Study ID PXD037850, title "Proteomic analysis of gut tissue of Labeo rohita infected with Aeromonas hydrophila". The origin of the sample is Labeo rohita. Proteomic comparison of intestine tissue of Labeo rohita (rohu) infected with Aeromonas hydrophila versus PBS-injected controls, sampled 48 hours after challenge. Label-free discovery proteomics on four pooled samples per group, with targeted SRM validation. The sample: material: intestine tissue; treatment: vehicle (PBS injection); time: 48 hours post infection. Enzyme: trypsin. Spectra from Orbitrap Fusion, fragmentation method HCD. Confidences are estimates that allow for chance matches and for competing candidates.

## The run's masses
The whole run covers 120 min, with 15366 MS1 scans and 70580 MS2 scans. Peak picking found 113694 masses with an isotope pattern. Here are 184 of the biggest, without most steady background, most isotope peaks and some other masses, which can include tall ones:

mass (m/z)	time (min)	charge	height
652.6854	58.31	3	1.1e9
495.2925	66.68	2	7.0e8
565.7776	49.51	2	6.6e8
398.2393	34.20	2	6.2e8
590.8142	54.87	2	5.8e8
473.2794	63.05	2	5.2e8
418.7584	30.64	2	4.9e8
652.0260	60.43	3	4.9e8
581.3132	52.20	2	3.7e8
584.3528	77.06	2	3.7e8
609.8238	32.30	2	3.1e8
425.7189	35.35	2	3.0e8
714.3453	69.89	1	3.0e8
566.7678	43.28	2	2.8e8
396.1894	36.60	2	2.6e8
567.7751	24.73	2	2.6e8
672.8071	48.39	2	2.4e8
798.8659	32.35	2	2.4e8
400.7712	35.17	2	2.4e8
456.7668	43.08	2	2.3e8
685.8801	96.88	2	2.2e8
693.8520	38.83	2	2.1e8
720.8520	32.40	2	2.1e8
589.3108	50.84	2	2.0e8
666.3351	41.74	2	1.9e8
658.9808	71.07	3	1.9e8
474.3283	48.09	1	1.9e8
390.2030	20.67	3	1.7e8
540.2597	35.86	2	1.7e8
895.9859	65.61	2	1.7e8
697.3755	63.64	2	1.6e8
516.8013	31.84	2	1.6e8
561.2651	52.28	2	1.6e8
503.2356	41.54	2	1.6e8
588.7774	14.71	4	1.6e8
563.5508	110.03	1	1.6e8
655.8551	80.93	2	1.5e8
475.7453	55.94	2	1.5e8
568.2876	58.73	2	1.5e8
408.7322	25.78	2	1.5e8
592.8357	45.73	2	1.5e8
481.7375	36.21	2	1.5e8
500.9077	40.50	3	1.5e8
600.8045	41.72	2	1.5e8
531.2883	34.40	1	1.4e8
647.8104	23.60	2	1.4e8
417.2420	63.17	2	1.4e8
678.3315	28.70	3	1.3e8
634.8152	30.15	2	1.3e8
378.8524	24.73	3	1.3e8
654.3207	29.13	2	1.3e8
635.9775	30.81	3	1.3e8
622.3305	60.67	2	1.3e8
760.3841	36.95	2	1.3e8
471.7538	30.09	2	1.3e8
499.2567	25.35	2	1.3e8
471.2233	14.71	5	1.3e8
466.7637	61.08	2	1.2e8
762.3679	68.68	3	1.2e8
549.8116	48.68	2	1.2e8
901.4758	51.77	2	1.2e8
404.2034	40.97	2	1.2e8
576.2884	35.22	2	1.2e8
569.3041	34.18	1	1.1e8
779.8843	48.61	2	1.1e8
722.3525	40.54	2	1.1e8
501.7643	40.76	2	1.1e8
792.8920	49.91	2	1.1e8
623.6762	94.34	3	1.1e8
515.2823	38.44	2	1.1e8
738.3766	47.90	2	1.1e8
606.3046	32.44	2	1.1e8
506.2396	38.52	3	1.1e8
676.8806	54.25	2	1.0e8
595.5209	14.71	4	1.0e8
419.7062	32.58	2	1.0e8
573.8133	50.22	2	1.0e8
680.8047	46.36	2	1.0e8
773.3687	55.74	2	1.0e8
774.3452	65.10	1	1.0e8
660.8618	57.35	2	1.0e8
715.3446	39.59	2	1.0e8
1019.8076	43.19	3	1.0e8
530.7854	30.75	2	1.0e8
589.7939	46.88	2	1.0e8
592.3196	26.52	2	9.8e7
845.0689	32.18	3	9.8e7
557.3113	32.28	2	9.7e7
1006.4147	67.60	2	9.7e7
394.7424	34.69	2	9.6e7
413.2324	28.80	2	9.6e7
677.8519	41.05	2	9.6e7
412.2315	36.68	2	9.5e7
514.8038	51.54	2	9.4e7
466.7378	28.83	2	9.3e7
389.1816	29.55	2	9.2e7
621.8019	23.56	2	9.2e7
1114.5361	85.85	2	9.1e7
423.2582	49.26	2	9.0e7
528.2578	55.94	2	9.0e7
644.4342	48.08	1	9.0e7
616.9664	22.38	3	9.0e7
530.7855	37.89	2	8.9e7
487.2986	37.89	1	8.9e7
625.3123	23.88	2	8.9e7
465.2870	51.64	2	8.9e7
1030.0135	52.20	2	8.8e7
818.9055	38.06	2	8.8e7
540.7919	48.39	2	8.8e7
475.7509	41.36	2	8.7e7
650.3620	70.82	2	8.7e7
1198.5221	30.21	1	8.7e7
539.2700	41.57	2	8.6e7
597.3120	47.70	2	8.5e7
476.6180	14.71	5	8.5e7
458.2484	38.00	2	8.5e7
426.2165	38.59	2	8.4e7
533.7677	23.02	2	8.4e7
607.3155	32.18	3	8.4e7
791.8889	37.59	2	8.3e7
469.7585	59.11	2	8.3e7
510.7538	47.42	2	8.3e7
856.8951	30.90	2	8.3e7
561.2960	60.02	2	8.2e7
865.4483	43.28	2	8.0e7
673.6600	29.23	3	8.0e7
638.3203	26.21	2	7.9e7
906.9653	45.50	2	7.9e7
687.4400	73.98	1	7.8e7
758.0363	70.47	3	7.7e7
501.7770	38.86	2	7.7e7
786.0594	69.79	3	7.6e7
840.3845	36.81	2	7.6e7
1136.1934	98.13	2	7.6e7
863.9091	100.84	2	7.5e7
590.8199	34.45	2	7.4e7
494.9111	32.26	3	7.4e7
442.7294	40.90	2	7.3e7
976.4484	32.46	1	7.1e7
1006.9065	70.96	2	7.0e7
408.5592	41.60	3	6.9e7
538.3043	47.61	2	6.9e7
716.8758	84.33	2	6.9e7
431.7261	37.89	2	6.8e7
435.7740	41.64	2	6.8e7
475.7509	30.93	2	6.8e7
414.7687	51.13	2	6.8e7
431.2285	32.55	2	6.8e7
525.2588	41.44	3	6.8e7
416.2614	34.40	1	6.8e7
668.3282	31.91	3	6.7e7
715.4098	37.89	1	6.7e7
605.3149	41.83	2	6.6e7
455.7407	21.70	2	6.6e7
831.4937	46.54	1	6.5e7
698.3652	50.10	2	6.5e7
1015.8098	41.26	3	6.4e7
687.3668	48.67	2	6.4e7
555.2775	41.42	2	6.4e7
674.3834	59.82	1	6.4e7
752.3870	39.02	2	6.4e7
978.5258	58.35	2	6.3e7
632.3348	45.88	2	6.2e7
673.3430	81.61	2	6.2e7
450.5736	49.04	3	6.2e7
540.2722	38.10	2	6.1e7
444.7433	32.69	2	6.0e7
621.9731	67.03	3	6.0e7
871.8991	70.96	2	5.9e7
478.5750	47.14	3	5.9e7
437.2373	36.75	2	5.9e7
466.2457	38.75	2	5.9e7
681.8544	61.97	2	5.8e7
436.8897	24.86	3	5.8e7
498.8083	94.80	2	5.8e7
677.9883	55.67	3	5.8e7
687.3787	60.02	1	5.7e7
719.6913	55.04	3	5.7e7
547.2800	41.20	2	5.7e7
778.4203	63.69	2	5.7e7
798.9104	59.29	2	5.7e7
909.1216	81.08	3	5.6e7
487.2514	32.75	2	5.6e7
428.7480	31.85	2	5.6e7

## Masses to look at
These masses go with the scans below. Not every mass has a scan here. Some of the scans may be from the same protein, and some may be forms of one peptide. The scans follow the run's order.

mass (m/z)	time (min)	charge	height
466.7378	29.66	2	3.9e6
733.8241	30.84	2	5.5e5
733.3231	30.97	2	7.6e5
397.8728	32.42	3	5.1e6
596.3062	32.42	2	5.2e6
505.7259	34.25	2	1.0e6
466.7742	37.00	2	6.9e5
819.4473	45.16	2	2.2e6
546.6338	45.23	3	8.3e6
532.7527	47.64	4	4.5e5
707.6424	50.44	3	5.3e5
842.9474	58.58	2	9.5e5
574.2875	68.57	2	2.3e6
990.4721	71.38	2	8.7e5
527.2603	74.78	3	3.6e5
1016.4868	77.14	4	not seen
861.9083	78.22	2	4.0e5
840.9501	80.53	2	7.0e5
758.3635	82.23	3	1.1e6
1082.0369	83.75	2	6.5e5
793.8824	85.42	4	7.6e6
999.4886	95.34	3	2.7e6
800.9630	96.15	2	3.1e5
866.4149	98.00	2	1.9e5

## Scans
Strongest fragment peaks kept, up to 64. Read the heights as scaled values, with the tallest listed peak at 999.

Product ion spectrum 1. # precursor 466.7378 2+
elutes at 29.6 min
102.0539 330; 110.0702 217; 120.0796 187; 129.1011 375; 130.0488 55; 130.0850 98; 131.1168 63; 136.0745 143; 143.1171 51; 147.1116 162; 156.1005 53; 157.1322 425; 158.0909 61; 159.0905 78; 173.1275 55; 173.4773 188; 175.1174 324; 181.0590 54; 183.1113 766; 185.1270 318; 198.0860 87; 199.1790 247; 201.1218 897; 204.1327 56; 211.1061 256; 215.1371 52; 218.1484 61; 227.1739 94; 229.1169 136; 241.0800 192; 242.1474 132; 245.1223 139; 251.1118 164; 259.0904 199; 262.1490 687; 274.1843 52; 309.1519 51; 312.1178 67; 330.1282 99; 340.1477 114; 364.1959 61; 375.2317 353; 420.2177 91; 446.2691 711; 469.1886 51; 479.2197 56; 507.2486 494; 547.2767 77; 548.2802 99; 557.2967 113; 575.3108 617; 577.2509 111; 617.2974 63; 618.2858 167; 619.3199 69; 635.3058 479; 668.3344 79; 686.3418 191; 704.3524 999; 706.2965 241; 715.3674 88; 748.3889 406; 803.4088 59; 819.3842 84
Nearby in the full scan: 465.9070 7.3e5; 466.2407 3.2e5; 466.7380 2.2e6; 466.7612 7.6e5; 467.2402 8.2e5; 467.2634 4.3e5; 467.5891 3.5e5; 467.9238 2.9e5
Call: EVEEAISR
Confidence: 99%
Source protein: Serpin domain-containing protein (H4Q32_014542, A0ABQ8LPJ8)
Ion assignments:
m/z 102.0539: a1
m/z 158.0909: y1-NH3
m/z 175.1174: y1
m/z 201.1218: a2
m/z 211.1061: b2-H2O
m/z 229.1169: b2
m/z 241.0800: int. EE-H2O
m/z 245.1223: y2-NH3
m/z 259.0904: int. EE
m/z 262.1490: y2
m/z 312.1178: int. EEA-H2O
m/z 330.1282: int. EEA
m/z 340.1477: b3-H2O
m/z 375.2317: y3
m/z 446.2691: y4
m/z 469.1886: b4-H2O
m/z 557.2967: y5-H2O
m/z 575.3108: y5
m/z 686.3418: y6-H2O
m/z 704.3524: y6
Further peaks fit a co-eluting peptide: ALLQSSASR, charge 2, m/z 466.76; its peaks: b2 185.1270, y4 420.2177, y5 507.2486, y6 635.3058, y7 748.3889

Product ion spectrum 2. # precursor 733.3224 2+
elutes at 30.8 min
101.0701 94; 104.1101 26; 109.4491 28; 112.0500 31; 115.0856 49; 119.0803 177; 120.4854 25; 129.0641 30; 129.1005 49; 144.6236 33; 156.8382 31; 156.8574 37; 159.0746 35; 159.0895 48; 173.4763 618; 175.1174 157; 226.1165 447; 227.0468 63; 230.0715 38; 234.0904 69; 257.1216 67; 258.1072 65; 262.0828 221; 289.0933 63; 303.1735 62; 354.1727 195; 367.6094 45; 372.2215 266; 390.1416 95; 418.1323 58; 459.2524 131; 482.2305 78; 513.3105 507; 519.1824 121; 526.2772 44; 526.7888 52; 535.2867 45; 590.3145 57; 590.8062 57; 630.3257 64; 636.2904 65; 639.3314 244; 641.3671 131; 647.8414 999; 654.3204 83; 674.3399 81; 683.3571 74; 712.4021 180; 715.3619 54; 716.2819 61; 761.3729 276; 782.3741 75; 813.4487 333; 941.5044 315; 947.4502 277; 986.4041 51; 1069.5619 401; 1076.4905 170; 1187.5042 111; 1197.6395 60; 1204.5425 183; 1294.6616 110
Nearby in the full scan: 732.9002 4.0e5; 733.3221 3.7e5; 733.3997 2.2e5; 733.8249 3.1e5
Call: TC(cam)QEWSSQSPQK
Confidence: 99%
Source protein: Plasminogen (H4Q32_015078, A0ABQ8LNH7)
Ion assignments:
m/z 101.0701: Imm-Q
m/z 129.1005: y1-H2O
m/z 159.0895: Imm-W
m/z 234.0904: a2
m/z 262.0828: b2
m/z 372.2215: y3
m/z 390.1416: b3
m/z 418.1323: int. C(cam)QE
m/z 459.2524: y4
m/z 519.1824: b4
m/z 674.3399: y6
m/z 761.3729: y7
m/z 947.4502: y8
m/z 1076.4905: y9
m/z 1204.5425: y10
Further peaks fit a co-eluting peptide: VAPQQQTAQPIQR, charge 2, m/z 732.90; its peaks: y1 175.1174, y2 303.1735, y4 513.3105, y5 641.3671, y6 712.4021, y7 813.4487, y8 941.5044, y9 1069.5619

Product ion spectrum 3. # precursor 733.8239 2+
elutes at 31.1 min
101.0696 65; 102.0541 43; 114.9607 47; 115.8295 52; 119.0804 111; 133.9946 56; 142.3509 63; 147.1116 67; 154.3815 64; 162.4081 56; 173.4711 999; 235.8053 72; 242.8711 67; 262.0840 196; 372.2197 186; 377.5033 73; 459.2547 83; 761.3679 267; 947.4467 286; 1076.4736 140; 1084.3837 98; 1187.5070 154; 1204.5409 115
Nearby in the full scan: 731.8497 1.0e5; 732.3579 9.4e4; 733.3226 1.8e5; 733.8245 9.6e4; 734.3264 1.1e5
Call: TC(cam)QEWSSQSPQK as its M+1 isotope
Confidence: 99%
Source protein: Plasminogen (H4Q32_015078, A0ABQ8LNH7)
Ion assignments:
m/z 101.0696: Imm-Q
m/z 102.0541: Imm-E
m/z 147.1116: y1
m/z 262.0840: b2
m/z 372.2197: y3
m/z 459.2547: y4
m/z 761.3679: y7
m/z 947.4467: y8
m/z 1076.4736: y9
m/z 1187.5070: y10-NH3
m/z 1204.5409: y10

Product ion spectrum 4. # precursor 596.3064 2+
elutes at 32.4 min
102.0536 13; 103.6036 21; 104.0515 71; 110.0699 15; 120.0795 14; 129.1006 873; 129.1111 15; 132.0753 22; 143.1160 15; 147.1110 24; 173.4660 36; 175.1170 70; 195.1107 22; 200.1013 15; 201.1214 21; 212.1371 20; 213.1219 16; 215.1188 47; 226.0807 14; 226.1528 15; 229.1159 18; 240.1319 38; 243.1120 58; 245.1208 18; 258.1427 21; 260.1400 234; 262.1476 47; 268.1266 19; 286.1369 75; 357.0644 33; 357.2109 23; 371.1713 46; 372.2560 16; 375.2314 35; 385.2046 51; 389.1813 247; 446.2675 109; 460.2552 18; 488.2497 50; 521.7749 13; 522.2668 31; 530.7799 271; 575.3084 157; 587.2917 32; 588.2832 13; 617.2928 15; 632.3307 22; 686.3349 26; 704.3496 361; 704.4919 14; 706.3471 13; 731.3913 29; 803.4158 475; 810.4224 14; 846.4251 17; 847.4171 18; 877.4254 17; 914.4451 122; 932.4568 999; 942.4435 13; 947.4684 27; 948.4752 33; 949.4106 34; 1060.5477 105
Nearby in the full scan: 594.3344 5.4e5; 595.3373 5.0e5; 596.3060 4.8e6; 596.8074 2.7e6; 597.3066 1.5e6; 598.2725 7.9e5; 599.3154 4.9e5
Relative to scan 1, this peptide measures about 259.14 Da heavier. Shared peaks include that scan's y1, y2, y3, y4, y5 and y6. Shifted by that mass: scan 1's b2 to 488.2497 (b4 here).
Call: MKEVEEAISR
Confidence: 99%
Source protein: Serpin domain-containing protein (H4Q32_014542, A0ABQ8LPJ8)
Ion assignments:
m/z 102.0536: Imm-E
m/z 104.0515: Imm-M
m/z 129.1111: Imm-R
m/z 175.1170: y1
m/z 201.1214: int. IS
m/z 229.1159: int. EV
m/z 240.1319: int. KE-H2O
m/z 243.1120: b2-NH3
m/z 245.1208: y2-NH3
m/z 258.1427: int. KE
m/z 260.1400: b2
m/z 262.1476: y2
m/z 357.2109: int. KEV
m/z 371.1713: b3-H2O
m/z 375.2314: y3
m/z 389.1813: b3
m/z 446.2675: y4
m/z 460.2552: a4
m/z 488.2497: b4
m/z 521.7749: y9-H2O++
m/z 522.2668: y9-NH3++
m/z 530.7799: y9++
m/z 575.3084: y5
m/z 587.2917: prec-H2O++
m/z 617.2928: b5
m/z 686.3349: y6-H2O
m/z 704.3496: y6
m/z 803.4158: y7
m/z 914.4451: y8-H2O
m/z 932.4568: y8
m/z 1060.5477: y9

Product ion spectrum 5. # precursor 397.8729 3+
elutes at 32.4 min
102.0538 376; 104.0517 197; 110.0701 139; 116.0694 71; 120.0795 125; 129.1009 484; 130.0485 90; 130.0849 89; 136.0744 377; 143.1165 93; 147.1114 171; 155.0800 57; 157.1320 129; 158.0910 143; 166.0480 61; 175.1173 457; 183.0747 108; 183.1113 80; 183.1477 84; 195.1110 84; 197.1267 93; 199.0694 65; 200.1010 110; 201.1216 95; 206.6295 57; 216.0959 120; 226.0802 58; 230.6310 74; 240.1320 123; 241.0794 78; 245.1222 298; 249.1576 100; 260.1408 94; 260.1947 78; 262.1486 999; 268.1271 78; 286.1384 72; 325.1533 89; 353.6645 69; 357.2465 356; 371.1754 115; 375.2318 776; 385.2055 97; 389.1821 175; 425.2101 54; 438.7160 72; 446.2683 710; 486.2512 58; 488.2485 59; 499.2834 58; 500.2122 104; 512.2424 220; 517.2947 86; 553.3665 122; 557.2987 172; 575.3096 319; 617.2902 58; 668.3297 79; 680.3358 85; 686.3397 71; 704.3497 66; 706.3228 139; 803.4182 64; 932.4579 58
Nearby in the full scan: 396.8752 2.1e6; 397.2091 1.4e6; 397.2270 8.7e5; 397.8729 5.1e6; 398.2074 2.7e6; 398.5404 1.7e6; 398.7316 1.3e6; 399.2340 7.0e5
Same neutral mass as scan 4, in a different charge state and at about the same time. Shared peaks include scan 4's y1, y2, y3, y4, y5, y6, y7 and y8.
Call: MKEVEEAISR
Confidence: 99%
Source protein: Serpin domain-containing protein (H4Q32_014542, A0ABQ8LPJ8)
Ion assignments:
m/z 102.0538: Imm-E
m/z 104.0517: Imm-M
m/z 158.0910: y1-NH3
m/z 175.1173: y1
m/z 183.1113: int. IS-H2O
m/z 201.1216: int. IS
m/z 245.1222: y2-NH3
m/z 260.1408: b2
m/z 262.1486: y2
m/z 371.1754: b3-H2O
m/z 375.2318: y3
m/z 389.1821: b3
m/z 446.2683: y4
m/z 486.2512: int. KEVE
m/z 488.2485: b4
m/z 557.2987: y5-H2O
m/z 575.3096: y5
m/z 617.2902: b5
m/z 686.3397: y6-H2O
m/z 704.3497: y6
m/z 803.4182: y7
m/z 932.4579: y8

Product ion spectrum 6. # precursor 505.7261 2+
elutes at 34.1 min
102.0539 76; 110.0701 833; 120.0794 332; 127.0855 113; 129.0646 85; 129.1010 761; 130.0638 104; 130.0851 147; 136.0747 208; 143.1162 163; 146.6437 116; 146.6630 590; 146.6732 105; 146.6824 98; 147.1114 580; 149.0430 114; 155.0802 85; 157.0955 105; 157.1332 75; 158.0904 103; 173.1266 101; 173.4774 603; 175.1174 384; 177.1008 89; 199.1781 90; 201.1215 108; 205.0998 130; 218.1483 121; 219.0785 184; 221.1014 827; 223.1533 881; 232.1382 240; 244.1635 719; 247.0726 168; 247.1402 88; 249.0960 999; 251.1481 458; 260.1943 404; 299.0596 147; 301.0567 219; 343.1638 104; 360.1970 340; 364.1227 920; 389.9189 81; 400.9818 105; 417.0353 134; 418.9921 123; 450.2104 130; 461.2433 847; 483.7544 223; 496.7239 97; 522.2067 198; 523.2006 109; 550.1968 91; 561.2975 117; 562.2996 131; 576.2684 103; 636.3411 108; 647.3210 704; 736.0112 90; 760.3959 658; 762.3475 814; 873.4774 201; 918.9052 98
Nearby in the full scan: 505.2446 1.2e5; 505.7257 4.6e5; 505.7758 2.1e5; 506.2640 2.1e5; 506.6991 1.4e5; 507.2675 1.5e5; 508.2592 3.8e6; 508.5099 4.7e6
Call: (pyro)-QHDWTQGR
Confidence: 99%
Source protein: Large ribosomal subunit protein uL22 (ROHU_020399, A0A498N8N2)
Ion assignments:
m/z 110.0701: Imm-H
m/z 158.0904: y1-NH3
m/z 175.1174: y1
m/z 221.1014: a2
m/z 232.1382: y2
m/z 249.0960: b2
m/z 360.1970: y3
m/z 364.1227: b3
m/z 450.2104: y7++
m/z 461.2433: y4
m/z 522.2067: a4
m/z 550.1968: b4
m/z 647.3210: y5
m/z 762.3475: y6

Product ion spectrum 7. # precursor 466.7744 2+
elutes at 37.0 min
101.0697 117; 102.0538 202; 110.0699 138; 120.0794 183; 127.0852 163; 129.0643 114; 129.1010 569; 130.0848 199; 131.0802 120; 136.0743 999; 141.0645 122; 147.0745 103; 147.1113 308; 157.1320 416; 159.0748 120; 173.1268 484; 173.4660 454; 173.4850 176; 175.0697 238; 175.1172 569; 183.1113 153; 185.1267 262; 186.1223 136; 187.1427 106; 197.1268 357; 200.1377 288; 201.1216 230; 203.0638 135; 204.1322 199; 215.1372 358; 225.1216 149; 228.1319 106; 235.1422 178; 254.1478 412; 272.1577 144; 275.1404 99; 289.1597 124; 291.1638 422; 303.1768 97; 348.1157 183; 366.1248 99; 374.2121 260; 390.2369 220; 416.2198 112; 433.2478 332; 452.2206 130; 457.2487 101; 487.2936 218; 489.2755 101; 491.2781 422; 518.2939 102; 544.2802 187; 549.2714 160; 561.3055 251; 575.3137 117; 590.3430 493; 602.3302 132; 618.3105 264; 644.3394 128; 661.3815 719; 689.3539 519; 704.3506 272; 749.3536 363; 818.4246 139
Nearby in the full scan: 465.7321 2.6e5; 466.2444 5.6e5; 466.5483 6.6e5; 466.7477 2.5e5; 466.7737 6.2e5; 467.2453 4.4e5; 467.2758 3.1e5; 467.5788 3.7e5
Call: GTIAVTVSGK
Confidence: 99%
Source protein: Plasminogen (H4Q32_015078, A0ABQ8LNH7)
Ion assignments:
m/z 129.1010: y1-H2O
m/z 130.0848: y1-NH3
m/z 131.0802: a2
m/z 141.0645: b2-H2O
m/z 147.1113: y1
m/z 159.0748: b2
m/z 186.1223: y2-H2O
m/z 204.1322: y2
m/z 254.1478: b3-H2O
m/z 272.1577: b3
m/z 291.1638: y3
m/z 491.2781: y5
m/z 590.3430: y6
m/z 661.3815: y7

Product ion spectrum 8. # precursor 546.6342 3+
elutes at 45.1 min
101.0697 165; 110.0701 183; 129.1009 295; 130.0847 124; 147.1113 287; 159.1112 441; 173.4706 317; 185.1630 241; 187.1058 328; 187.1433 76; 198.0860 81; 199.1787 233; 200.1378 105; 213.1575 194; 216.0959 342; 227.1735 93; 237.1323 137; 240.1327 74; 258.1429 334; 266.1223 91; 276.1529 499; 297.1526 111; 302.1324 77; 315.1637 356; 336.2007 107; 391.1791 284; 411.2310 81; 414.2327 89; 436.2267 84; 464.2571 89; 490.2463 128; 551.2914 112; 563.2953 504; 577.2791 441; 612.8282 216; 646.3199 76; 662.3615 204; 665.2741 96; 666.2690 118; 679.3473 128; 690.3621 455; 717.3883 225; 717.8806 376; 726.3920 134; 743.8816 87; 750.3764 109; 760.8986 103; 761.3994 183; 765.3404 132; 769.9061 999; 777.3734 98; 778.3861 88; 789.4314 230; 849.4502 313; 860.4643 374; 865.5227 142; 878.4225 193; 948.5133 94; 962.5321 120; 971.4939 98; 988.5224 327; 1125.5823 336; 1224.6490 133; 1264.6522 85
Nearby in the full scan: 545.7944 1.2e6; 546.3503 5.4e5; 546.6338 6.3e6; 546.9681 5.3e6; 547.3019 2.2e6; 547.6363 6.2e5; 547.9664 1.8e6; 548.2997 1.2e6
Call: VSQVVHQAVLSVDEK
Confidence: 99%
Source protein: Serpin domain-containing protein (H4Q32_014542, A0ABQ8LPJ8)
Ion assignments:
m/z 101.0697: Imm-Q
m/z 110.0701: Imm-H
m/z 129.1009: y1-H2O
m/z 130.0847: y1-NH3
m/z 147.1113: y1
m/z 159.1112: a2
m/z 185.1630: int. VL-CO
m/z 187.1058: b2
m/z 198.0860: int. SQ-H2O
m/z 213.1575: int. VL
m/z 216.0959: int. SQ
m/z 237.1323: int. VH
m/z 258.1429: y2-H2O
m/z 266.1223: int. HQ
m/z 276.1529: y2
m/z 297.1526: b3-H2O
m/z 302.1324: int. SVD
m/z 315.1637: b3
m/z 336.2007: int. VVH
m/z 391.1791: y3
m/z 414.2327: b4
m/z 436.2267: int. VHQA
m/z 464.2571: int. QVVH
m/z 490.2463: y4
m/z 563.2953: y10++
m/z 577.2791: y5
m/z 612.8282: y11++
m/z 662.3615: y12++
m/z 690.3621: y6
m/z 717.3883: y13-H2O++
m/z 717.8806: y13-NH3++
m/z 726.3920: y13++
m/z 760.8986: y14-H2O++
m/z 761.3994: y14-H2O++ iso1
m/z 769.9061: y14++
m/z 789.4314: y7
m/z 849.4502: b8
m/z 860.4643: y8
m/z 948.5133: b9
m/z 971.4939: y9-NH3
m/z 988.5224: y9
m/z 1125.5823: y10
m/z 1224.6490: y11

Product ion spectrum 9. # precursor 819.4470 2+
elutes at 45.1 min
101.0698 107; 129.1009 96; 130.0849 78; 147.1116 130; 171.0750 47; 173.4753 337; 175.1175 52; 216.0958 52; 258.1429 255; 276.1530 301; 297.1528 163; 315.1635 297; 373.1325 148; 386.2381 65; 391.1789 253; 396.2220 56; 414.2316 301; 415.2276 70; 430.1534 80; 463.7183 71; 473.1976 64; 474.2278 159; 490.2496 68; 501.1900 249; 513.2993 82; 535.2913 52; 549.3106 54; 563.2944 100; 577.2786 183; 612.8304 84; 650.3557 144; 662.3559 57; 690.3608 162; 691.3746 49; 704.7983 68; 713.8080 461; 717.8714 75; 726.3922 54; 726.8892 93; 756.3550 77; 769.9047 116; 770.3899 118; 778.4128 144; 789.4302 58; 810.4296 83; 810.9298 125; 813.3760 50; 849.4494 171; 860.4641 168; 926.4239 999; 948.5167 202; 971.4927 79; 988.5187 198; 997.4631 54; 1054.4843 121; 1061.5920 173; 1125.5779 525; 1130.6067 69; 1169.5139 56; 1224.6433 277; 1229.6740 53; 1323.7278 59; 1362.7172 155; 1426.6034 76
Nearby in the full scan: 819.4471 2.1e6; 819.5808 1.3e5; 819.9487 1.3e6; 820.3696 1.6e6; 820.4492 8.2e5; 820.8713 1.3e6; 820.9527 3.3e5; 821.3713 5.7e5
Same neutral mass as scan 8, at another charge and at about the same time. Shared peaks include that scan's y9, y10, y10++, y11, y11++, y12++, y13++ and y14++.
Call: VSQVVHQAVLSVDEK
Confidence: 99%
Source protein: Serpin domain-containing protein (H4Q32_014542, A0ABQ8LPJ8)
Ion assignments:
m/z 101.0698: Imm-Q
m/z 129.1009: y1-H2O
m/z 130.0849: y1-NH3
m/z 147.1116: y1
m/z 216.0958: int. SQ
m/z 258.1429: y2-H2O
m/z 276.1530: y2
m/z 297.1528: b3-H2O
m/z 315.1635: b3
m/z 386.2381: a4
m/z 391.1789: y3
m/z 396.2220: b4-H2O
m/z 414.2316: b4
m/z 490.2496: y4
m/z 513.2993: b5
m/z 563.2944: y10++
m/z 577.2786: y5
m/z 612.8304: y11++
m/z 650.3557: b6
m/z 662.3559: y12++
m/z 690.3608: y6
m/z 717.8714: y13-NH3++
m/z 726.3922: y13++
m/z 726.8892: y13++ iso1
m/z 769.9047: y14++
m/z 778.4128: b7
m/z 789.4302: y7
m/z 810.4296: prec-H2O++
m/z 810.9298: prec-NH3++
m/z 849.4494: b8
m/z 860.4641: y8
m/z 948.5167: b9
m/z 971.4927: y9-NH3
m/z 988.5187: y9
m/z 1061.5920: b10
m/z 1125.5779: y10
m/z 1224.6433: y11
m/z 1362.7172: b13

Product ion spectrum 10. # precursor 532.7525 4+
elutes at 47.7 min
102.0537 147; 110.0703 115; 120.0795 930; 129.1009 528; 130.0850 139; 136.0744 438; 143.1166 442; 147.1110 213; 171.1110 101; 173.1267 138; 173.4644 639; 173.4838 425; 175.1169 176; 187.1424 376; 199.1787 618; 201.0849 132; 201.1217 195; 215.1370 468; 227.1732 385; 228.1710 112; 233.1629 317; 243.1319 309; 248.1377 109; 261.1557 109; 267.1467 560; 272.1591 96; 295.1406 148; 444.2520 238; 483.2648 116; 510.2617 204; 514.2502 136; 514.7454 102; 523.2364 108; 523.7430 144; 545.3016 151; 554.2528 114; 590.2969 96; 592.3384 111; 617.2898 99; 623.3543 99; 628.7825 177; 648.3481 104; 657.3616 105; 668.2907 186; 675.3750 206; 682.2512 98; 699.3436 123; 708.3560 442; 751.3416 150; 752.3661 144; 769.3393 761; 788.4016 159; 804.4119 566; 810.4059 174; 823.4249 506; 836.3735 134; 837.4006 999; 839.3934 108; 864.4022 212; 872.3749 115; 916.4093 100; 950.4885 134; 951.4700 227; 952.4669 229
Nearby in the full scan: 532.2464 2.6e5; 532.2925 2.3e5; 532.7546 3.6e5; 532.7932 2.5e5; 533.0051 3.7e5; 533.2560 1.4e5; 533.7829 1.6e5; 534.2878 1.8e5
Call: AVTLAEESANDYIHHNTDK
Confidence: 90%
Source protein: Phosphoinositide phospholipase C (ROHU_007317, A0A498LKF5)
Ion assignments:
m/z 102.0537: Imm-E
m/z 110.0703: Imm-H
m/z 129.1009: y1-H2O
m/z 130.0850: y1-NH3
m/z 136.0744: Imm-Y
m/z 143.1166: a2
m/z 147.1110: y1
m/z 171.1110: b2
m/z 272.1591: b3
m/z 514.2502: y8++
m/z 628.7825: y10++
m/z 751.3416: y6
m/z 872.3749: y15++

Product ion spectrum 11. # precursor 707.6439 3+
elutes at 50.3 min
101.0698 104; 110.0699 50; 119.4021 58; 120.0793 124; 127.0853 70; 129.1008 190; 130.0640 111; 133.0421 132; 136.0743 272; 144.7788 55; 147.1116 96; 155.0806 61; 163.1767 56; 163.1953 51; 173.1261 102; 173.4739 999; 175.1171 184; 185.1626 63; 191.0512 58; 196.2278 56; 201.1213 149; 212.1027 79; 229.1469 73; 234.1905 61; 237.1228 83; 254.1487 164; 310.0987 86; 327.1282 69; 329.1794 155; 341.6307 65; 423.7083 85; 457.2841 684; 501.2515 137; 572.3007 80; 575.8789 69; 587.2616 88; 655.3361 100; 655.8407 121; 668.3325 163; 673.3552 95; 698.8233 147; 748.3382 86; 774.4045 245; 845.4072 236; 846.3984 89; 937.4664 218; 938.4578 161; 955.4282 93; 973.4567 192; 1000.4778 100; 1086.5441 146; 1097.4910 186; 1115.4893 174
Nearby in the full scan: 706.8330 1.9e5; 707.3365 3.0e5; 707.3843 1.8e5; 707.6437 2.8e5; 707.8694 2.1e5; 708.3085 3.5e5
Call: NPDGDQGGPWC(cam)YTTDPGKR
Confidence: 90%
Source protein: Plasminogen (H4Q32_015078, A0ABQ8LNH7)
Ion assignments:
m/z 101.0698: Imm-Q
m/z 133.0421: Imm-C(cam)
m/z 136.0743: Imm-Y
m/z 175.1171: y1
m/z 212.1027: b2
m/z 229.1469: y4++
m/z 310.0987: b3-NH3
m/z 327.1282: b3
m/z 457.2841: y4
m/z 572.3007: y5
m/z 655.3361: y6-H2O
m/z 673.3552: y6
m/z 774.4045: y7
m/z 937.4664: y8
m/z 1097.4910: y9

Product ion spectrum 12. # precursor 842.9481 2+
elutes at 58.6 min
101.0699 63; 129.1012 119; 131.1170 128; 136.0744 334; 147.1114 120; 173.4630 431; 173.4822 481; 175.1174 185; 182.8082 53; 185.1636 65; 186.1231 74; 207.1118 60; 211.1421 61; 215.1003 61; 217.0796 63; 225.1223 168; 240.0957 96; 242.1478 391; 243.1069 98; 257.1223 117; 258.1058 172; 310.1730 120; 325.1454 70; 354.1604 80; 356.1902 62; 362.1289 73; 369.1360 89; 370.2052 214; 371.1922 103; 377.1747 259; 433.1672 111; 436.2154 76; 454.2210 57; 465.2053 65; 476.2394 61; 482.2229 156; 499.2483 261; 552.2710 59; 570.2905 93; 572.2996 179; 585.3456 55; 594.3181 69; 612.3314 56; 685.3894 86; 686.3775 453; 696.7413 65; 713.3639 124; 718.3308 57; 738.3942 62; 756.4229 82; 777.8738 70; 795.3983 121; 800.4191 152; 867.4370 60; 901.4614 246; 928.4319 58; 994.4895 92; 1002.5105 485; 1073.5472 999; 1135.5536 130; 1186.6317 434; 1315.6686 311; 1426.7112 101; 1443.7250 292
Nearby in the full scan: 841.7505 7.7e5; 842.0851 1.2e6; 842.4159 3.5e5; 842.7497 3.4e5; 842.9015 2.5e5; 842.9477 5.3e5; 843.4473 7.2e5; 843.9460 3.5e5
Call: IQQEIATTNPLVSDR
Confidence: 99%
Source protein: ubiquitinyl hydrolase 1 (ROHU_024140, A0A498MKG8)
Ion assignments:
m/z 101.0699: Imm-Q
m/z 175.1174: y1
m/z 211.1421: int. PL
m/z 225.1223: b2-NH3
m/z 240.0957: int. QE-H2O
m/z 242.1478: b2
m/z 257.1223: int. QQ
m/z 258.1058: int. QE
m/z 370.2052: b3
m/z 371.1922: int. QEI
m/z 377.1747: y3
m/z 476.2394: y4
m/z 482.2229: b4-NH3
m/z 499.2483: b4
m/z 572.2996: y5-NH3
m/z 594.3181: b5-H2O
m/z 612.3314: b5
m/z 686.3775: y6
m/z 713.3639: y13-H2O++
m/z 800.4191: y7
m/z 901.4614: y8
m/z 1002.5105: y9
m/z 1073.5472: y10
m/z 1186.6317: y11
m/z 1315.6686: y12
m/z 1426.7112: y13-NH3
m/z 1443.7250: y13

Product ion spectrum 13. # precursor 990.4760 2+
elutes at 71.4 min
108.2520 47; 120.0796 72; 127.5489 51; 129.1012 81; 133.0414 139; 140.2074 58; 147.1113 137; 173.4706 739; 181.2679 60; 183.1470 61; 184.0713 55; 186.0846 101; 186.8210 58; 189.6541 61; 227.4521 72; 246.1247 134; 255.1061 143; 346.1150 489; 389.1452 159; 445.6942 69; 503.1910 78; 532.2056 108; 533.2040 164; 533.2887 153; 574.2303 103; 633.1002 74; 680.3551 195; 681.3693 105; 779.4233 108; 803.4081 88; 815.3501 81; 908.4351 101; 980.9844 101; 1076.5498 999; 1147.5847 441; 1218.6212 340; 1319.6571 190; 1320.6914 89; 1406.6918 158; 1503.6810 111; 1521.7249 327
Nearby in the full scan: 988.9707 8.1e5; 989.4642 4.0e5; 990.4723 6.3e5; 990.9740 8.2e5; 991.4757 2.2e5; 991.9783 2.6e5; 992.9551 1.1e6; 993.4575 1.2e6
Call: ANC(cam)IDSTAAPEAVFASEVK
Confidence: 99%
Source protein: G protein-activated inward rectifier potassium channel 1 (ROHU_036117, A0A498NKU3)
Ion assignments:
m/z 120.0796: Imm-F
m/z 129.1012: y1-H2O
m/z 133.0414: Imm-C(cam)
m/z 147.1113: y1
m/z 186.0846: b2
m/z 346.1150: b3
m/z 389.1452: int. C(cam)ID
m/z 533.2887: y5
m/z 574.2303: b5
m/z 680.3551: y6
m/z 779.4233: y7
m/z 1076.5498: y10
m/z 1147.5847: y11
m/z 1218.6212: y12
m/z 1319.6571: y13
m/z 1406.6918: y14
m/z 1521.7249: y15

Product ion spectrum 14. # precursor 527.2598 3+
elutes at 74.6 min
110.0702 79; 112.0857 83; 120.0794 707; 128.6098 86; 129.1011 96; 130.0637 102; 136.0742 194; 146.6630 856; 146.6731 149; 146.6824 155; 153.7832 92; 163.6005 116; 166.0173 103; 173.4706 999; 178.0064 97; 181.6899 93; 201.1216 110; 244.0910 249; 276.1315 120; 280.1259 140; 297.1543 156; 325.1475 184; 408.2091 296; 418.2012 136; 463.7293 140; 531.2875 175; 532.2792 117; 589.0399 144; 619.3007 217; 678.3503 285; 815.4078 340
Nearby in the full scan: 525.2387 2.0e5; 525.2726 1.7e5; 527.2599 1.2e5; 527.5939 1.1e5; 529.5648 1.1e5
Call: ENVFFQHFIEGGR
Confidence: 99%
Source protein: ubiquitinyl hydrolase 1 (ROHU_024140, A0A498MKG8)
Ion assignments:
m/z 110.0702: Imm-H
m/z 112.0857: Imm-R-NH3
m/z 120.0794: Imm-F
m/z 244.0910: b2
m/z 276.1315: int. FQ
m/z 325.1475: b3-H2O
m/z 408.2091: y7++
m/z 418.2012: y4
m/z 463.7293: y8-NH3++
m/z 531.2875: y5
m/z 619.3007: y10++
m/z 678.3503: y6
m/z 815.4078: y7

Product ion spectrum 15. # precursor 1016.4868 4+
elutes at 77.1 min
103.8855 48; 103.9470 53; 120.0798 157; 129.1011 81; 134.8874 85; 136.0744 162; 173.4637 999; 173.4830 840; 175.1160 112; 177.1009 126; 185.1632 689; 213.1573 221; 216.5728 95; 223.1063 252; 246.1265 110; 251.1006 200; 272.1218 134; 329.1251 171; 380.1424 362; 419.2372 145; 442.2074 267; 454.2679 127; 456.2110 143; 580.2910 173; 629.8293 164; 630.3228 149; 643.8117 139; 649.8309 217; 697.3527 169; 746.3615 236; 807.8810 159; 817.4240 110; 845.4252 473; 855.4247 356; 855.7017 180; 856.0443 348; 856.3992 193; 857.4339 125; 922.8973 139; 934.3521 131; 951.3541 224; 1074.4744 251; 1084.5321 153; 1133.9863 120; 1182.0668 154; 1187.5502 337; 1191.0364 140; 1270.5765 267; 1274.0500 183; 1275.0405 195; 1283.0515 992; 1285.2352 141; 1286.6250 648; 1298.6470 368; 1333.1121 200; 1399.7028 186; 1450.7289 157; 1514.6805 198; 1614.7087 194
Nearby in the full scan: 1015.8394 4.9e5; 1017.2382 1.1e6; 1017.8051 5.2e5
Call: VLPAC(cam)LPEKDYIVPSNTEC(cam)YVTGWGETQGTGGEGHLK
Confidence: 90%
Source protein: Plasminogen (H4Q32_015078, A0ABQ8LNH7)
Ion assignments:
m/z 129.1011: y1-H2O
m/z 136.0744: Imm-Y
m/z 185.1632: a2
m/z 213.1573: b2
m/z 329.1251: int. PAC(cam)
m/z 442.2074: int. LPAC(cam)
m/z 454.2679: y4
m/z 643.8117: b11++
m/z 697.3527: y7
m/z 746.3615: int. PEKDYI
m/z 807.8810: y16++
m/z 855.4247: y9
m/z 855.7017: y24+++
m/z 1074.4744: y20-H2O++
m/z 1084.5321: y11
m/z 1133.9863: y21++
m/z 1270.5765: y13
m/z 1274.0500: y24-H2O++
m/z 1283.0515: y24++
m/z 1286.6250: b11
m/z 1399.7028: b12
m/z 1614.7087: y16

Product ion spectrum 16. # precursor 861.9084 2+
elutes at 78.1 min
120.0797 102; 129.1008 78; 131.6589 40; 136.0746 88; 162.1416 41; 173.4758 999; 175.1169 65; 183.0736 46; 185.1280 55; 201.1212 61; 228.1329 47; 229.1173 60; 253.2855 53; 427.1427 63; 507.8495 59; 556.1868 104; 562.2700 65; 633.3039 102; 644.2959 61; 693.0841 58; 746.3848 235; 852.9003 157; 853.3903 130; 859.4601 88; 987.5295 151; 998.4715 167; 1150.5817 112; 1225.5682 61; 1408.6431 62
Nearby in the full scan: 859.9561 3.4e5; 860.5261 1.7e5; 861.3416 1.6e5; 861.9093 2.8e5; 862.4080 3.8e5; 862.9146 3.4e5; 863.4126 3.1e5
Call: QADEEYQILANSWR
Confidence: 90%
Source protein: Dolichyl-diphosphooligosaccharide--protein glycosyltransferase subunit MAGT1 (ROHU_022593, A0A498N4G3)
Ion assignments:
m/z 136.0746: Imm-Y
m/z 175.1169: y1
m/z 183.0736: b2-NH3
m/z 427.1427: b4-NH3
m/z 556.1868: b5-NH3
m/z 562.2700: y4
m/z 633.3039: y5
m/z 746.3848: y6
m/z 852.9003: prec-H2O++
m/z 853.3903: prec-NH3++
m/z 859.4601: y7
m/z 987.5295: y8
m/z 1150.5817: y9

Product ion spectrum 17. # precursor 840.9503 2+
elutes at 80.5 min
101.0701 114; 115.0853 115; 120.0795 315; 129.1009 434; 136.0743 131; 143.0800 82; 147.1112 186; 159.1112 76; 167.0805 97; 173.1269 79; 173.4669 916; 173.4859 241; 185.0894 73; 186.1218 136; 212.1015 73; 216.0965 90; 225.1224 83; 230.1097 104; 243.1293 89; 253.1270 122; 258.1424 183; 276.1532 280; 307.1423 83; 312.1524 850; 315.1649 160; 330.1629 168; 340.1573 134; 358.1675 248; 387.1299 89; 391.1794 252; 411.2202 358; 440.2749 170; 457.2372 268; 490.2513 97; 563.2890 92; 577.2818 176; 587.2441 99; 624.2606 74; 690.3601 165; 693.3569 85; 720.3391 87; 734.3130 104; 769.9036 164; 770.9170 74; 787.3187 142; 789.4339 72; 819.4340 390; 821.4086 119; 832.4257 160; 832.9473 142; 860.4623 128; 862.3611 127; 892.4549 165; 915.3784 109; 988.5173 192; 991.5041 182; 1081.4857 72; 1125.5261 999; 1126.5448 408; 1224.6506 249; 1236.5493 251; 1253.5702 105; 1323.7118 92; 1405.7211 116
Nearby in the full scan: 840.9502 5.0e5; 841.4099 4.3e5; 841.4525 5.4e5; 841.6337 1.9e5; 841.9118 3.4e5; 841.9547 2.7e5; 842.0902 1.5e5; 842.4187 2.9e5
Relative to scan 8, the neutral mass is about 43.01 Da heavier. Shared peaks include scan 8's y5, y6, y7, y8, y9, y10++, y11 and y14++. Shifted by that mass: scan 8's b2 to 230.1097, b3 to 358.1675, b4 to 457.2372, b8 to 892.4549, b9 to 991.5041.
Call: (carb)-VSQVVHQAVLSVDEK
Confidence: 85%
Source protein: Serpin domain-containing protein (H4Q32_014542, A0ABQ8LPJ8)
Ion assignments:
m/z 101.0701: Imm-Q
m/z 115.0853: a1
m/z 129.1009: y1-H2O
m/z 143.0800: b1
m/z 147.1112: y1
m/z 212.1015: b2-H2O
m/z 230.1097: b2
m/z 258.1424: y2-H2O
m/z 276.1532: y2
m/z 315.1649: int. SQV
m/z 340.1573: b3-H2O
m/z 358.1675: b3
m/z 391.1794: y3
m/z 411.2202: b7++
m/z 457.2372: b4
m/z 490.2513: y4
m/z 563.2890: y10++
m/z 577.2818: y5
m/z 690.3601: y6
m/z 693.3569: b6
m/z 769.9036: y14++
m/z 789.4339: y7
m/z 821.4086: b7
m/z 832.4257: prec-NH3++
m/z 860.4623: y8
m/z 892.4549: b8
m/z 988.5173: y9
m/z 991.5041: b9
m/z 1224.6506: y11
m/z 1323.7118: y12
m/z 1405.7211: b13

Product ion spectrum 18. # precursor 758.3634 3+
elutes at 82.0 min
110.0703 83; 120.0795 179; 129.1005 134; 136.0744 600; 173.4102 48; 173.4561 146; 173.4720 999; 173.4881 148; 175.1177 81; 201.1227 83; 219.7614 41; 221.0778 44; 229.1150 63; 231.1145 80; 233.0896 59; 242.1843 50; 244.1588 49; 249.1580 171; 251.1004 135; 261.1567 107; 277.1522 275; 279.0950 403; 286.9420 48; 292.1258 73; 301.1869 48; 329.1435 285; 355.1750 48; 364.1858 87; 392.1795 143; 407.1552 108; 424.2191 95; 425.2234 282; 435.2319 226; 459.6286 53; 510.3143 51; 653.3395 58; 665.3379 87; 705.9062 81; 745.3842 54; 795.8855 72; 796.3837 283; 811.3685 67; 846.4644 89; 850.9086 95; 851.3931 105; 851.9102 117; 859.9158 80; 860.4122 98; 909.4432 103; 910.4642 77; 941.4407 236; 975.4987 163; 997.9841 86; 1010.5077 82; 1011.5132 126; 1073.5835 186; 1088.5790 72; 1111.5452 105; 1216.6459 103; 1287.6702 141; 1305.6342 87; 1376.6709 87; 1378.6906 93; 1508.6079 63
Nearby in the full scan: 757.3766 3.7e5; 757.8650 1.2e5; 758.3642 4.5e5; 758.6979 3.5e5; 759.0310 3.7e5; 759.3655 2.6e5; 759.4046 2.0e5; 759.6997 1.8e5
Call: YDIYQDVAGHTTIMMVPYR
Confidence: 99%
Source protein: Serpin domain-containing protein (H4Q32_014542, A0ABQ8LPJ8)
Ion assignments:
m/z 110.0703: Imm-H
m/z 136.0744: Imm-Y
m/z 175.1177: y1
m/z 251.1004: a2
m/z 279.0950: b2
m/z 364.1858: a3
m/z 392.1795: b3
m/z 407.1552: int. YQD
m/z 435.2319: y3
m/z 665.3379: y5
m/z 795.8855: y14++
m/z 796.3837: y6
m/z 850.9086: y15-H2O++
m/z 851.3931: y15-NH3++
m/z 859.9158: y15++
m/z 860.4122: y15++ iso1
m/z 941.4407: y16++
m/z 997.9841: y17++
m/z 1010.5077: y8
m/z 1111.5452: y9
m/z 1305.6342: y11
m/z 1376.6709: y12

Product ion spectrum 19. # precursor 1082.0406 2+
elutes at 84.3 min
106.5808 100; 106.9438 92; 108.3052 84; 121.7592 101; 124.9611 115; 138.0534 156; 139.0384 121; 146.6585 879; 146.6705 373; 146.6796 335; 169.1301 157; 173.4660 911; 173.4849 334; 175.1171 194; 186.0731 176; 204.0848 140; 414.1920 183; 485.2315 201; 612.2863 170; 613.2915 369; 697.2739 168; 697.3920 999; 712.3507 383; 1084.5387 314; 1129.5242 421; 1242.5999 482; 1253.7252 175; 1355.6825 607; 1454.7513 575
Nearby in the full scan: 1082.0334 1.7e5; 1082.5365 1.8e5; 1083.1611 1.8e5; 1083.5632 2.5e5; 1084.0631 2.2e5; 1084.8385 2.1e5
Call: unassigned

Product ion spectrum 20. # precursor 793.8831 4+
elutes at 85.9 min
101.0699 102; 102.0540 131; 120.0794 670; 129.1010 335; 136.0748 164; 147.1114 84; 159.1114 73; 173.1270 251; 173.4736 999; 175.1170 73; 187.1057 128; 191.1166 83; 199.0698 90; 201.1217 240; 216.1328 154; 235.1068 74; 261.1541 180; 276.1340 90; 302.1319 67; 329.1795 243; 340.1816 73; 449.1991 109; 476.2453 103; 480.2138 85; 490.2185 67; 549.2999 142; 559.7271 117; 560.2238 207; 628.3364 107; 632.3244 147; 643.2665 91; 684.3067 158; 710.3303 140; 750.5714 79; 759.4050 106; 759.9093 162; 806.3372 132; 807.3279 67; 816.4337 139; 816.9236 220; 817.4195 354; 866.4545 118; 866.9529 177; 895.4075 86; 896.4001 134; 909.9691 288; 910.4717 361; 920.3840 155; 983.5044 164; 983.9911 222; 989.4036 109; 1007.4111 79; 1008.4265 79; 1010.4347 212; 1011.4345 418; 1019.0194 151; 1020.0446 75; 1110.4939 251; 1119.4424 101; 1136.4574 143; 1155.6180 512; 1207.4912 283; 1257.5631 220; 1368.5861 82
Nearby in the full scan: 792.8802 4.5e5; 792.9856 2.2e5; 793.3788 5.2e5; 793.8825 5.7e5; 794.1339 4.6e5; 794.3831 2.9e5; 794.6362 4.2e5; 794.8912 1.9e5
Call: DVQHYYNSEAFSVDFSKPEIAIEEINK
Confidence: 99%
Source protein: Serpin domain-containing protein (H4Q32_014542, A0ABQ8LPJ8)
Ion assignments:
m/z 101.0699: Imm-Q
m/z 102.0540: Imm-E
m/z 120.0794: Imm-F
m/z 129.1010: y1-H2O
m/z 136.0748: Imm-Y
m/z 147.1114: y1
m/z 187.1057: a2
m/z 261.1541: y2
m/z 302.1319: int. SVD
m/z 340.1816: int. PEI
m/z 449.1991: int. FSVD
m/z 480.2138: b4
m/z 559.7271: b9-H2O++
m/z 560.2238: b9-NH3++
m/z 632.3244: y5
m/z 759.4050: y13++
m/z 759.9093: y13++ iso1
m/z 806.3372: b6
m/z 816.4337: y7
m/z 816.9236: y14++
m/z 817.4195: y14++ iso1
m/z 866.4545: y15++
m/z 866.9529: y15++ iso1
m/z 909.9691: y16++
m/z 910.4717: y16++ iso1
m/z 920.3840: b7
m/z 983.5044: y17++
m/z 989.4036: b8-H2O
m/z 1007.4111: b8
m/z 1019.0194: y18++
m/z 1119.4424: b9-NH3
m/z 1136.4574: b9
m/z 1155.6180: y10
m/z 1207.4912: b10
Further peaks fit a co-eluting peptide: SIQFVDWC(cam)PTGFK, charge 2, m/z 792.88; its peaks: b2 201.1217, b3 329.1795, b4 476.2453, y5 549.2999, y7 895.4075, y8 1010.4347

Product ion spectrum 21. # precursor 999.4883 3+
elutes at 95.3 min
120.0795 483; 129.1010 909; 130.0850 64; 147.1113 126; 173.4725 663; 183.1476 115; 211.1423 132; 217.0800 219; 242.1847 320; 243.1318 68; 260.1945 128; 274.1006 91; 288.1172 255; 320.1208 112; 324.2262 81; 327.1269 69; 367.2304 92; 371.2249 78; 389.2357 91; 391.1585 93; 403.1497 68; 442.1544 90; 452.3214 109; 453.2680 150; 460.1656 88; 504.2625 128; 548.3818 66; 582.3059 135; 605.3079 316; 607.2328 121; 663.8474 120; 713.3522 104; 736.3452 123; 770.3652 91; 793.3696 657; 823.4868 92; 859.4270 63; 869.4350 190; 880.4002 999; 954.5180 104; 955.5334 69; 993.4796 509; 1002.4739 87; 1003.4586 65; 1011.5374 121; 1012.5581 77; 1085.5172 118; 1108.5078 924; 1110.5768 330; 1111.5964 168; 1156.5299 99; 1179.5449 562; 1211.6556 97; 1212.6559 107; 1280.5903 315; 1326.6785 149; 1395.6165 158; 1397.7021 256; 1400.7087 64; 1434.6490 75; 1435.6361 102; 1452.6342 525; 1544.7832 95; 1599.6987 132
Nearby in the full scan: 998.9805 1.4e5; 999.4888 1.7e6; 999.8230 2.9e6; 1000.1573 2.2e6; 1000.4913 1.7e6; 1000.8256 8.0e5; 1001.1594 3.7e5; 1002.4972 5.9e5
Call: LKPILEEMGVTDAFGDTADLSGMTDELK
Confidence: 99%
Source protein: Serpin domain-containing protein (H4Q32_014542, A0ABQ8LPJ8)
Ion assignments:
m/z 120.0795: Imm-F
m/z 129.1010: y1-H2O
m/z 130.0850: y1-NH3
m/z 147.1113: y1
m/z 183.1476: int. PI-CO
m/z 211.1423: int. PI
m/z 217.0800: int. TD
m/z 242.1847: b2
m/z 243.1318: int. LE
m/z 260.1945: y2
m/z 274.1006: int. GDT
m/z 288.1172: int. TDA
m/z 320.1208: int. FGD
m/z 324.2262: int. PIL
m/z 371.2249: y3-H2O
m/z 389.2357: y3
m/z 391.1585: int. DAFG
m/z 452.3214: b4
m/z 453.2680: int. PILE
m/z 504.2625: y4
m/z 548.3818: b5-NH3
m/z 582.3059: int. PILEE
m/z 605.3079: y5
m/z 663.8474: b12++
m/z 736.3452: y6
m/z 793.3696: y7
m/z 823.4868: b7
m/z 880.4002: y8
m/z 954.5180: b8
m/z 993.4796: y9
m/z 1002.4739: b19++
m/z 1011.5374: b9
m/z 1108.5078: y10
m/z 1179.5449: y11
m/z 1211.6556: b11
m/z 1212.6559: b11 iso1
m/z 1280.5903: y12
m/z 1326.6785: b12
m/z 1395.6165: y13
m/z 1397.7021: b13
m/z 1452.6342: y14
m/z 1544.7832: b14
m/z 1599.6987: y15

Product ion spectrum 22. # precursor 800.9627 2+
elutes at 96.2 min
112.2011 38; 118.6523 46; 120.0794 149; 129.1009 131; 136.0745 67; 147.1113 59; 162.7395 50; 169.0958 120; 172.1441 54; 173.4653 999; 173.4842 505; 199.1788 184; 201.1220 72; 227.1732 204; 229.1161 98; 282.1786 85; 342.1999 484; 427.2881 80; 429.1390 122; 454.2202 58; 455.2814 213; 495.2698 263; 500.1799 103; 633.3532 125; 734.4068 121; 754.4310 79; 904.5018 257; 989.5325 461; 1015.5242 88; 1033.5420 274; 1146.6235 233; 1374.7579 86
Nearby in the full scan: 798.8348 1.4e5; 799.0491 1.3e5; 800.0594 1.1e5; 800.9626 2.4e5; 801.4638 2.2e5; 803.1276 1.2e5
Call: LLDLLEGLTGNTLTK
Confidence: 99%
Source protein: Utrophin (H4Q32_016104, A0ABQ8LHI6)
Ion assignments:
m/z 129.1009: y1-H2O
m/z 147.1113: y1
m/z 199.1788: a2
m/z 201.1220: int. LD-CO
m/z 227.1732: b2
m/z 229.1161: int. LD
m/z 342.1999: b3
m/z 427.2881: a4
m/z 455.2814: b4
m/z 633.3532: y6
m/z 734.4068: y7
m/z 754.4310: b7
m/z 904.5018: y9
m/z 1015.5242: y10-H2O
m/z 1033.5420: y10
m/z 1146.6235: y11

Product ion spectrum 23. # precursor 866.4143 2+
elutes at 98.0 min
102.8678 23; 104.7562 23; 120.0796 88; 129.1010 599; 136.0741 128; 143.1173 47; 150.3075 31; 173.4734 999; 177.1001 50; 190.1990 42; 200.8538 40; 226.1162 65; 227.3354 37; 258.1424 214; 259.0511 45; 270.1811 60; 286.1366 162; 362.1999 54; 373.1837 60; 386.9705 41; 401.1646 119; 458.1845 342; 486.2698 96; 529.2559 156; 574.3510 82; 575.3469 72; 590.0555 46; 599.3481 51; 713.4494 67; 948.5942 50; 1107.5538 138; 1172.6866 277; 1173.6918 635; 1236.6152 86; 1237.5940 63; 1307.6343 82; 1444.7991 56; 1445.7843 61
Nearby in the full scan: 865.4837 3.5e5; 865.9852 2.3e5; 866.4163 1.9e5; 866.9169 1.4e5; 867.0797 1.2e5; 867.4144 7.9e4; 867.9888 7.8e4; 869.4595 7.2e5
Call: unassigned

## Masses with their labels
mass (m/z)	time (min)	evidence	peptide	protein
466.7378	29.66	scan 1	EVEEAISR	Serpin domain-containing protein (A0ABQ8LPJ8)
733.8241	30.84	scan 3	TC(cam)QEWSSQSPQK as its M+1 isotope	Plasminogen (A0ABQ8LNH7)
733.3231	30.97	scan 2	TC(cam)QEWSSQSPQK	Plasminogen (A0ABQ8LNH7)
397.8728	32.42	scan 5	MKEVEEAISR	Serpin domain-containing protein (A0ABQ8LPJ8)
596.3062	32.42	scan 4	MKEVEEAISR	Serpin domain-containing protein (A0ABQ8LPJ8)
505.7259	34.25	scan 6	(pyro)-QHDWTQGR	Large ribosomal subunit protein uL22 (A0A498N8N2)
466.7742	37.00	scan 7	GTIAVTVSGK	Plasminogen (A0ABQ8LNH7)
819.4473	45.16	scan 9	VSQVVHQAVLSVDEK	Serpin domain-containing protein (A0ABQ8LPJ8)
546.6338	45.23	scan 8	VSQVVHQAVLSVDEK	Serpin domain-containing protein (A0ABQ8LPJ8)
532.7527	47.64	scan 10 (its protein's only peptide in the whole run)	AVTLAEESANDYIHHNTDK	Phosphoinositide phospholipase C (A0A498LKF5) (rests on one peptide)
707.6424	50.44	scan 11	NPDGDQGGPWC(cam)YTTDPGKR	Plasminogen (A0ABQ8LNH7)
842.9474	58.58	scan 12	IQQEIATTNPLVSDR	ubiquitinyl hydrolase 1 (A0A498MKG8)
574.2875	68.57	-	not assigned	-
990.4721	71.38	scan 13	ANC(cam)IDSTAAPEAVFASEVK	G protein-activated inward rectifier potassium channel 1 (A0A498NKU3)
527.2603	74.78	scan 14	ENVFFQHFIEGGR	ubiquitinyl hydrolase 1 (A0A498MKG8)
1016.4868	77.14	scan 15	VLPAC(cam)LPEKDYIVPSNTEC(cam)YVTGWGETQGTGGEGHLK	Plasminogen (A0ABQ8LNH7)
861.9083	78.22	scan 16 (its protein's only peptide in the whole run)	QADEEYQILANSWR	Dolichyl-diphosphooligosaccharide--protein glycosyltransferase subunit MAGT1 (A0A498N4G3) (rests on one peptide)
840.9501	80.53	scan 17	(carb)-VSQVVHQAVLSVDEK	Serpin domain-containing protein (A0ABQ8LPJ8)
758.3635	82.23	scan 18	YDIYQDVAGHTTIMMVPYR	Serpin domain-containing protein (A0ABQ8LPJ8)
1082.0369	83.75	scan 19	not assigned	-
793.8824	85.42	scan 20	DVQHYYNSEAFSVDFSKPEIAIEEINK	Serpin domain-containing protein (A0ABQ8LPJ8)
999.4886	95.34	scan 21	LKPILEEMGVTDAFGDTADLSGMTDELK	Serpin domain-containing protein (A0ABQ8LPJ8)
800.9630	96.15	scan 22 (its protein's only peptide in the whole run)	LLDLLEGLTGNTLTK	Utrophin (A0ABQ8LHI6) (rests on one peptide)
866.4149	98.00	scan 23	not assigned	-

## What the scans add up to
- Scans 1, 4, 5, 8, 9, 17, 18, 20 and 21: 6 peptides of Serpin domain-containing protein (H4Q32_014542, A0ABQ8LPJ8). These scans cover residues 186-212, 280-298, 313-322, 352-379 and 382-396 of its 446 residues.
- Scans 2, 3, 7, 11 and 15: 4 peptides of Plasminogen (H4Q32_015078, A0ABQ8LNH7). These scans cover residues 161-179, 292-313 and 631-667 of its 760 residues.
- Scans 12 and 14: 2 peptides of ubiquitinyl hydrolase 1 (ROHU_024140, A0A498MKG8). These scans cover residues 1407-1421 and 1556-1568 of its 1641 residues.